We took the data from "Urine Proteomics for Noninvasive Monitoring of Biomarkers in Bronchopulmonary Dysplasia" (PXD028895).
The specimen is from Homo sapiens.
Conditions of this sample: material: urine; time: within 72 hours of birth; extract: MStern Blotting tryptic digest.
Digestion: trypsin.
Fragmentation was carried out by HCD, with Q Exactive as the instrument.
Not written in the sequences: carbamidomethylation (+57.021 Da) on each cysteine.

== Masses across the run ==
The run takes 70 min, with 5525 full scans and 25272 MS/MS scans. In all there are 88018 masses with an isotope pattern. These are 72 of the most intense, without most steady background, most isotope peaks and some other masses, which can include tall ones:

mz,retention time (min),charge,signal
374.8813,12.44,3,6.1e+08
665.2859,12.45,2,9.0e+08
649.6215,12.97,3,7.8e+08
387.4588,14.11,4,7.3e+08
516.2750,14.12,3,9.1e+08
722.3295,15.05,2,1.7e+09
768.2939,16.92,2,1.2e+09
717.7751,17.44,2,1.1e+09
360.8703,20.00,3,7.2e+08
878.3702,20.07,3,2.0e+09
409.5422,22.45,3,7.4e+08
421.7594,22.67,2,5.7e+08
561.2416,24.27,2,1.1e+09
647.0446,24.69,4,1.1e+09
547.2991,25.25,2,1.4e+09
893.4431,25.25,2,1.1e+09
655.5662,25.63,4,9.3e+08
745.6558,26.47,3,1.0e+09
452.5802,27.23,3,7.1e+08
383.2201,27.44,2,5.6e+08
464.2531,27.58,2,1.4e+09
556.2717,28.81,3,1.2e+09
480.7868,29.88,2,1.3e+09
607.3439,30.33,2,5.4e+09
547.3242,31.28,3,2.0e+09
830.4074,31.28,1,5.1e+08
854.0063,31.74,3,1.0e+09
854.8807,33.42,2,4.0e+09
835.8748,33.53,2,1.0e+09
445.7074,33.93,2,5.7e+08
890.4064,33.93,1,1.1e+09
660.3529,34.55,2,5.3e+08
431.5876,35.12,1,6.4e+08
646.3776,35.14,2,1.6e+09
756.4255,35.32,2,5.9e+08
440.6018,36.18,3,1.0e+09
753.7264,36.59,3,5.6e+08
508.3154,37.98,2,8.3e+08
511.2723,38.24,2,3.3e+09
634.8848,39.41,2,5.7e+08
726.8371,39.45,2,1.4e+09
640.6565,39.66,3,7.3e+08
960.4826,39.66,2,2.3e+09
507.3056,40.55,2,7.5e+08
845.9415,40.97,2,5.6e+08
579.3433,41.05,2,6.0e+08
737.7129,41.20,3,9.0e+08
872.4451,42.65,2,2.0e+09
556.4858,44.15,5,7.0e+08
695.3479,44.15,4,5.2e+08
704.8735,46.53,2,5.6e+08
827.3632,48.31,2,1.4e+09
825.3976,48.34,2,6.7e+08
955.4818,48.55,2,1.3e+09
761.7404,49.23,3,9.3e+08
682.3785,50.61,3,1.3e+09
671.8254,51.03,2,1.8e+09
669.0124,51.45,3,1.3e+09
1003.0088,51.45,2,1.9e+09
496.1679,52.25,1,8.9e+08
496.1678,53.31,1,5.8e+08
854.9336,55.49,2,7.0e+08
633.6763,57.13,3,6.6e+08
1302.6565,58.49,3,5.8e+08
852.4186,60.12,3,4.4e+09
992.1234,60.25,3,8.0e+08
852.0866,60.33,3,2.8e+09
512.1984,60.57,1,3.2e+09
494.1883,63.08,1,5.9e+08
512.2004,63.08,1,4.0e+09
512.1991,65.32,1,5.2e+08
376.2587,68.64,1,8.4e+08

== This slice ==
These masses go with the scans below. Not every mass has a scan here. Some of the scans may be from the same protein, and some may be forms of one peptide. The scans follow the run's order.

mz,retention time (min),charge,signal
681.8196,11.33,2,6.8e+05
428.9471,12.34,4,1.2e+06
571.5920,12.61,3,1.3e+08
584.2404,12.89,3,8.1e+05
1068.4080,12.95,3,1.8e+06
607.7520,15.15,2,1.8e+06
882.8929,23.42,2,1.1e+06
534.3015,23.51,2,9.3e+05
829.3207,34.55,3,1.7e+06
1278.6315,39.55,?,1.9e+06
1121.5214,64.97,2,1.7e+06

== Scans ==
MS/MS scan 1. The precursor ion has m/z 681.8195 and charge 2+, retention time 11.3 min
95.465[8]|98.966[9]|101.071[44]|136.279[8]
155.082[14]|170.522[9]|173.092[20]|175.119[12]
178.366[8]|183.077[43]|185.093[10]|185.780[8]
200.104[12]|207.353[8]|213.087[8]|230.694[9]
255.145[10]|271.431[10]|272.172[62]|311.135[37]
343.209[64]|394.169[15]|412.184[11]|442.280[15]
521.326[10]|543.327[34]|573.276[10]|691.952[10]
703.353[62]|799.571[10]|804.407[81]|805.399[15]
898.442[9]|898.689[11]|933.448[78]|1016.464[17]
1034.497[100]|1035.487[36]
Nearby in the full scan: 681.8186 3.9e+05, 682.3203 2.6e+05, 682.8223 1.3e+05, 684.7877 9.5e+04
Best hit: EAQTETCTVAPR (prob. 99%)
Source protein: Trefoil factor 1 (TFF1, P04155)
Explained peaks: y1 175.119, y2 272.172, y3 343.209, y4 442.280, y5 543.327, y6 703.353, y7 804.407, y8 933.448, y9 1034.497, y2-NH3 255.145, y10-NH3++ 573.276, b2-H2O 183.077, b3-H2O 311.135, b4-H2O 412.184, a2 173.092, AQ internal 200.104, Q immonium 101.071

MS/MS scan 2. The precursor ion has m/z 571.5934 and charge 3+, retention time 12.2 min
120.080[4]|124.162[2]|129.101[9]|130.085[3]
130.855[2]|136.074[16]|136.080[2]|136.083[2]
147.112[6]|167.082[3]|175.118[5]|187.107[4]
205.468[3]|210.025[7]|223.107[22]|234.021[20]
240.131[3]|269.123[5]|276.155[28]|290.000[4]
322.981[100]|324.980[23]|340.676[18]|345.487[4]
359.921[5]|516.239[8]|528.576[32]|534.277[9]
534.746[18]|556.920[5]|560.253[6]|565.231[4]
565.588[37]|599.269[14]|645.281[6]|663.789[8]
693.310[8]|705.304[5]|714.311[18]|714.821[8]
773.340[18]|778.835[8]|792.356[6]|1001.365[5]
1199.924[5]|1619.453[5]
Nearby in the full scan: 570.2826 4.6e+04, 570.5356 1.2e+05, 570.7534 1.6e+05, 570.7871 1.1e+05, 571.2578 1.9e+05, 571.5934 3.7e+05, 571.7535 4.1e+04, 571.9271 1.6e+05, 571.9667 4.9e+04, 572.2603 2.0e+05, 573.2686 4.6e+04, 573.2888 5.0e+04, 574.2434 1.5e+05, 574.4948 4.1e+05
Best hit: ERTEEQMEEYRGR (prob. 99%)
Source protein: Butyrophilin subfamily 2 member A1 (BTN2A1, Q7KYR7) (or a close relative)
Explained peaks: y1 175.118, y4++ 276.155, y5++ 340.676, y8++ 534.746, y9++ 599.269, y10++ 663.789, y11++ 714.311, y12++ 792.356, y12+++ 528.576, b4 516.239, b5 645.281, b6 773.340, y4-NH3 534.277, y11-H2O++ 705.304, b2-NH3 269.123, p-H2O+++ 565.588, Y immonium 136.074

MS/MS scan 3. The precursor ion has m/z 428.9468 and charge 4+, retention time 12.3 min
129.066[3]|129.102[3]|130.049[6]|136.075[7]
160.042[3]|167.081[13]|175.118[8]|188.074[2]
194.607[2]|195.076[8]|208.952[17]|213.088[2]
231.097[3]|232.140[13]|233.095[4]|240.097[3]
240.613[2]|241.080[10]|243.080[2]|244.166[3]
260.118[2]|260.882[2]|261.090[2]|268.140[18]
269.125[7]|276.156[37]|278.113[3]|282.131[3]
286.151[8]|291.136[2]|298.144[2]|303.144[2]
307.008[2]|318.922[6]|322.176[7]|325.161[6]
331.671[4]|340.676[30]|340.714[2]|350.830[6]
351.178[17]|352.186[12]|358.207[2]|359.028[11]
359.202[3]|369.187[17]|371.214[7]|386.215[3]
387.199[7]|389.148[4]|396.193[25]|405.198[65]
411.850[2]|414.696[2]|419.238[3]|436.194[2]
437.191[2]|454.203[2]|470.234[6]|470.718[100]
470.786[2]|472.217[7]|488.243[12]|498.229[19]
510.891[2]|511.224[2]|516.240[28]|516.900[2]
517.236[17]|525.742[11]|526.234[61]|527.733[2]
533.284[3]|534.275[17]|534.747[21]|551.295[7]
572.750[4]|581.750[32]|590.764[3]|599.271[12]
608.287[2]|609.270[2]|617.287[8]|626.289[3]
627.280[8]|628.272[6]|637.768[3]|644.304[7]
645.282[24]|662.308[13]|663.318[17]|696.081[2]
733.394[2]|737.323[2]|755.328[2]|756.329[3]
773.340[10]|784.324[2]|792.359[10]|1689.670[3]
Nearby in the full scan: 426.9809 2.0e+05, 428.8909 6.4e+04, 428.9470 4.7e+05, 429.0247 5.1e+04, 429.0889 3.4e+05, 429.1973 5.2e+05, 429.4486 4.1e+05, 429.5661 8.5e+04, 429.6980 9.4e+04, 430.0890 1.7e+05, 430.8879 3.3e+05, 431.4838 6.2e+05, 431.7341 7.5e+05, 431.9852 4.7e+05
Same neutral mass as scan 2, in a different charge state and at about the same time. Shared peaks include scan 2's b5, b6, y1, y4++, y5++, y8++, y9++ and y12++.
Best hit: ERTEEQMEEYRGR (prob. 99%)
Source protein: Butyrophilin subfamily 2 member A1 (BTN2A1, Q7KYR7) (or a close relative)
Explained peaks: y1 175.118, y2 232.140, y4++ 276.156, y5++ 340.676, y6++ 405.198, y7++ 470.718, y8++ 534.747, y9++ 599.271, y12++ 792.359, b2 286.151, b3 387.199, b4 516.240, b5 645.282, b6 773.340, y3-NH3 371.214, y4-NH3 534.275, y5-NH3 663.318, y5-H2O++ 331.671, y6-H2O++ 396.193, y8-H2O++ 525.742, y8-NH3++ 526.234, b2-H2O 268.140, b2-NH3 269.125, b3-H2O 369.187, b4-H2O 498.229, b6-H2O 755.328, a3 359.202, a4 488.243, a5 617.287, TE-H2O internal 213.088, TE internal 231.097, ME-CO internal 233.095, ME-H2O internal 243.080, ME internal 261.090, EQM internal 389.148, Y immonium 136.075

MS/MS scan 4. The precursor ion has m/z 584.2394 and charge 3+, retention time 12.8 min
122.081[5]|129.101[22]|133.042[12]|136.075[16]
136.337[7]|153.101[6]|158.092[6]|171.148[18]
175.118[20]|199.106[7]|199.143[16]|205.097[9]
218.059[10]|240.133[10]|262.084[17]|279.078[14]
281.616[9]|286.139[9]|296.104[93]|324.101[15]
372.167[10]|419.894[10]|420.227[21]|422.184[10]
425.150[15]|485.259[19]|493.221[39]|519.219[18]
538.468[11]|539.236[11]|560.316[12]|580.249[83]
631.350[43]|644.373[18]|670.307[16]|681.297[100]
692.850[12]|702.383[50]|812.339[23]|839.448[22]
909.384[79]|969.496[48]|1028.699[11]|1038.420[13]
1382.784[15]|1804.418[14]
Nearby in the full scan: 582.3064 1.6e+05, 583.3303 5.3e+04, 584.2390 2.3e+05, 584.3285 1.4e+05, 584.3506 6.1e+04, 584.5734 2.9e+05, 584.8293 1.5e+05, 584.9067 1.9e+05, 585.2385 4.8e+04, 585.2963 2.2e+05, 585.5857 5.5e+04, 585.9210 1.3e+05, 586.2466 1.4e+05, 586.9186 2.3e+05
Best hit: CYTCKEPMTSASCR (prob. 99%)
Source protein: Secreted Ly-6/uPAR-related protein 1 (SLURP1, P55000)
Explained peaks: y1 175.118, y3 422.184, y4 493.221, y5 580.249, y6 681.297, y7 812.339, y8 909.384, y9 1038.420, b2 324.101, b3 425.150, y1-NH3 158.092, a1 133.042, a2 296.104, TC internal 262.084, TCKE internal 519.219, Y immonium 136.075

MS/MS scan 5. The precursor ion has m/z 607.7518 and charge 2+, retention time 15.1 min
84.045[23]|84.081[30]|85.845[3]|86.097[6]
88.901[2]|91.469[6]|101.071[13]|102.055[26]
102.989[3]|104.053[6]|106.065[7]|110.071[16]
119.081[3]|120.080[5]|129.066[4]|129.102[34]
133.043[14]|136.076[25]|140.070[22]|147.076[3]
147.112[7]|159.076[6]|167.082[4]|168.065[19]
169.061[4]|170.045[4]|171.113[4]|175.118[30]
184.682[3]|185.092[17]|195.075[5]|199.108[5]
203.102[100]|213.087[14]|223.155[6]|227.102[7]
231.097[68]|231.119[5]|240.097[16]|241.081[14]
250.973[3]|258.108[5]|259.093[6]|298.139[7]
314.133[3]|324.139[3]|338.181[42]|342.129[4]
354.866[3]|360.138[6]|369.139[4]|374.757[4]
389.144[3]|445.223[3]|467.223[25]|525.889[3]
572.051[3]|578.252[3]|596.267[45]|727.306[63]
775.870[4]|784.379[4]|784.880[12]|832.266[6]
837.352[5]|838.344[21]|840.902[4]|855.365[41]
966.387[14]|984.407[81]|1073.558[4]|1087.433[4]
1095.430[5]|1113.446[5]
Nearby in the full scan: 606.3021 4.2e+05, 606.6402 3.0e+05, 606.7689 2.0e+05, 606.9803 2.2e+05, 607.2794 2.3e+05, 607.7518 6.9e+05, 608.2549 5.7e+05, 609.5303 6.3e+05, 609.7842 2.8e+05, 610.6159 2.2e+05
Best hit: TEEQMEEYR (prob. 99%)
Source protein: Butyrophilin subfamily 2 member A1 (BTN2A1, Q7KYR7) (or a close relative)
Explained peaks: y1 175.118, y2 338.181, y3 467.223, y4 596.267, y5 727.306, y6 855.365, y7 984.407, y8 1113.446, b2 231.097, b3 360.138, y4-H2O 578.252, y6-H2O 837.352, y6-NH3 838.344, y7-H2O 966.387, y8-H2O 1095.430, b2-H2O 213.087, b3-H2O 342.129, a2 203.102, EQ-H2O internal 240.097, EE-H2O internal 241.081, EQ internal 258.108, EE internal 259.093, E-H2O immonium 84.045, Q immonium 101.071, E immonium 102.055, M immonium 104.053, Y immonium 136.076

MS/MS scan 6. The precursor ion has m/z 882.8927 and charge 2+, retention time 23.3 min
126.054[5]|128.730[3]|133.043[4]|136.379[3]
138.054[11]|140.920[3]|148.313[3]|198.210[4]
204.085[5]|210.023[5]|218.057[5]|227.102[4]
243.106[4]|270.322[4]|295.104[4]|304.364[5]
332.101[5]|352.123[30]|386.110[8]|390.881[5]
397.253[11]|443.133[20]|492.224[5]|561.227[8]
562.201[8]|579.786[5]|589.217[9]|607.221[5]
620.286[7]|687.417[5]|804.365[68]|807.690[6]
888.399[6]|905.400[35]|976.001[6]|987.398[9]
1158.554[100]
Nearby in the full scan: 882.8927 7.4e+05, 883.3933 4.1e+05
Best hit: QNCGFPGVTPSQCANK (prob. 90%)
Source protein: Trefoil factor 1 (TFF1, P04155)
Explained peaks: y4 492.224, y5 620.286, y7 804.365, y8 905.400, y11 1158.554, y11++ 579.786, b2 243.106, b5 607.221, y8-NH3 888.399, b3-NH3 386.110, b4-NH3 443.133, b5-H2O 589.217, CG internal 218.057, NCG internal 332.101, C(cam) immonium 133.043

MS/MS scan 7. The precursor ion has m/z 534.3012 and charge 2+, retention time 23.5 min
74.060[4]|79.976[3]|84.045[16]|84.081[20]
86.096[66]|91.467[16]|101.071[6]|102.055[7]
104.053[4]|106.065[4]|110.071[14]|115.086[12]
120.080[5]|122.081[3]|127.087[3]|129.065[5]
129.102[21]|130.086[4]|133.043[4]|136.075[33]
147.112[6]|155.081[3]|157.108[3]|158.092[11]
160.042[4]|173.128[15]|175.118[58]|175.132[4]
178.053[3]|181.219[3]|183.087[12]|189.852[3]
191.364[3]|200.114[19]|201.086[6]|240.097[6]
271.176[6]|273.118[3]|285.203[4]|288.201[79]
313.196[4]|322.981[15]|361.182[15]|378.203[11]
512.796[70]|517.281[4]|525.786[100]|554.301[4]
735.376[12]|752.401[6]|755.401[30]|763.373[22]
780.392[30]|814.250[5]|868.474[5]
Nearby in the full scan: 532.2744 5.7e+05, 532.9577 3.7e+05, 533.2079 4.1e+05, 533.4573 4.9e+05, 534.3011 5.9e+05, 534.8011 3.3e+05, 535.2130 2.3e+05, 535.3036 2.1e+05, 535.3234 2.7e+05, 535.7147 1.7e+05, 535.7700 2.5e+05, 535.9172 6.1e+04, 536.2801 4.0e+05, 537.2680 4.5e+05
Best hit: [+43.0058]-RIPGSPEIR (prob. 80%)
Source protein: Insulin-like growth factor-binding protein 1 (IGFBP1, P08833), if the peptide is right
Explained peaks: y1 175.118, y2 288.201, y7 755.401, y7++ 378.203, b1 200.114, b2 313.196, b5 554.301, b7 780.392, y1-H2O 157.108, y1-NH3 158.092, y2-NH3 271.176, b7-NH3 763.373, a2 285.203, a7 752.401, p-NH3++ 525.786, PG-CO internal 127.087, PG internal 155.081, E-H2O immonium 84.045, L/I immonium 86.096, E immonium 102.055

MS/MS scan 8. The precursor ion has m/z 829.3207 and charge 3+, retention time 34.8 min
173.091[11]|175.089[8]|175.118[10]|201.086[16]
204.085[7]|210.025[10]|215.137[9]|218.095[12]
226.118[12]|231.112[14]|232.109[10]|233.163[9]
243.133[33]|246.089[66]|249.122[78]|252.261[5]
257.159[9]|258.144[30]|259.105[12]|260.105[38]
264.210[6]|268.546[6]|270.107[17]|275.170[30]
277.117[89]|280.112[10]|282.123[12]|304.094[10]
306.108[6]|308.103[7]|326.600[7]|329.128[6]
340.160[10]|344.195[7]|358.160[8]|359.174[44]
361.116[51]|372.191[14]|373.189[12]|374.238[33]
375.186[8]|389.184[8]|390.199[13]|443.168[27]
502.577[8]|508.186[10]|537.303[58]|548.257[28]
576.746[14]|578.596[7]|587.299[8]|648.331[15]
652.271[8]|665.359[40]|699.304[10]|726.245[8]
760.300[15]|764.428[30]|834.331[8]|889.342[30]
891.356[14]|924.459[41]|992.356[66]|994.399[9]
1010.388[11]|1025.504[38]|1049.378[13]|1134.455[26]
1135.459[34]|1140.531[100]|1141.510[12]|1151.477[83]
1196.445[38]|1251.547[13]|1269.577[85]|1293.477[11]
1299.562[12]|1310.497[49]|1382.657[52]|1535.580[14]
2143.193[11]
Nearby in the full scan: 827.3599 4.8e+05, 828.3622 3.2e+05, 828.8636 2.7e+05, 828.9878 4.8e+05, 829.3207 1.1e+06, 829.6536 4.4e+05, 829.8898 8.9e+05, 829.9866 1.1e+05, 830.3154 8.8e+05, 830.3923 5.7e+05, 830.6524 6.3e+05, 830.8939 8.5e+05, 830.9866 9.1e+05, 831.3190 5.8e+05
Best hit: unknown

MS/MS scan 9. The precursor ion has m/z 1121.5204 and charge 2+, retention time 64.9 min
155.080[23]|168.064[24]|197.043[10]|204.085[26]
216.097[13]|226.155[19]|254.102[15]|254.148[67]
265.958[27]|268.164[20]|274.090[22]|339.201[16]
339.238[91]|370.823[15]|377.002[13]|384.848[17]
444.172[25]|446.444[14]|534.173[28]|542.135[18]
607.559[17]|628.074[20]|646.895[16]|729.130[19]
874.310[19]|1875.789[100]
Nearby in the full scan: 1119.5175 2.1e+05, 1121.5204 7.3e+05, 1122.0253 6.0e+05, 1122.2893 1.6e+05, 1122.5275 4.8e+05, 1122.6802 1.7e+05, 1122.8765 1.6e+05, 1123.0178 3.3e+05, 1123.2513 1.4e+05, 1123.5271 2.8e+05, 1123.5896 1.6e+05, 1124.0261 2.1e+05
Best hit: VPGLTCCGRDQVCYRWSK (prob. 40%)
Source protein: Phospholipase D2 (PLD2, O14939), if the peptide is right
Explained peaks: y14 1875.789, b3 254.148, a3 226.155, PGL internal 268.164

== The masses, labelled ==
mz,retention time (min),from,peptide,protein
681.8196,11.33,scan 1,EAQTETCTVAPR,TFF1
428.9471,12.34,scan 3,ERTEEQMEEYRGR,BTN2A1 (or a close relative)
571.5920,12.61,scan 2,ERTEEQMEEYRGR,BTN2A1 (or a close relative)
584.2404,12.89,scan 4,CYTCKEPMTSASCR,SLURP1
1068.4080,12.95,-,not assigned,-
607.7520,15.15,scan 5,TEEQMEEYR,BTN2A1 (or a close relative)
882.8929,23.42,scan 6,QNCGFPGVTPSQCANK,TFF1
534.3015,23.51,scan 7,[+43.0058]-RIPGSPEIR (uncertain),"IGFBP1, if the peptide is right"
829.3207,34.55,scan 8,not assigned,-
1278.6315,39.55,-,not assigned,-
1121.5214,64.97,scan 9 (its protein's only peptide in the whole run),VPGLTCCGRDQVCYRWSK (only a guess),"PLD2, if the peptide is right (rests on one peptide)"

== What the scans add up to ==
- Scans 1 and 6: 2 peptides of Trefoil factor 1 (TFF1, P04155). These scans cover residues 25-36 and 39-54 of its 84 residues.
- Scans 2, 3 and 5: 2 peptides of Butyrophilin subfamily 2 member A1 (BTN2A1, Q7KYR7). These scans cover residues 83-95 of its 527 residues. Each could also come from a close relative.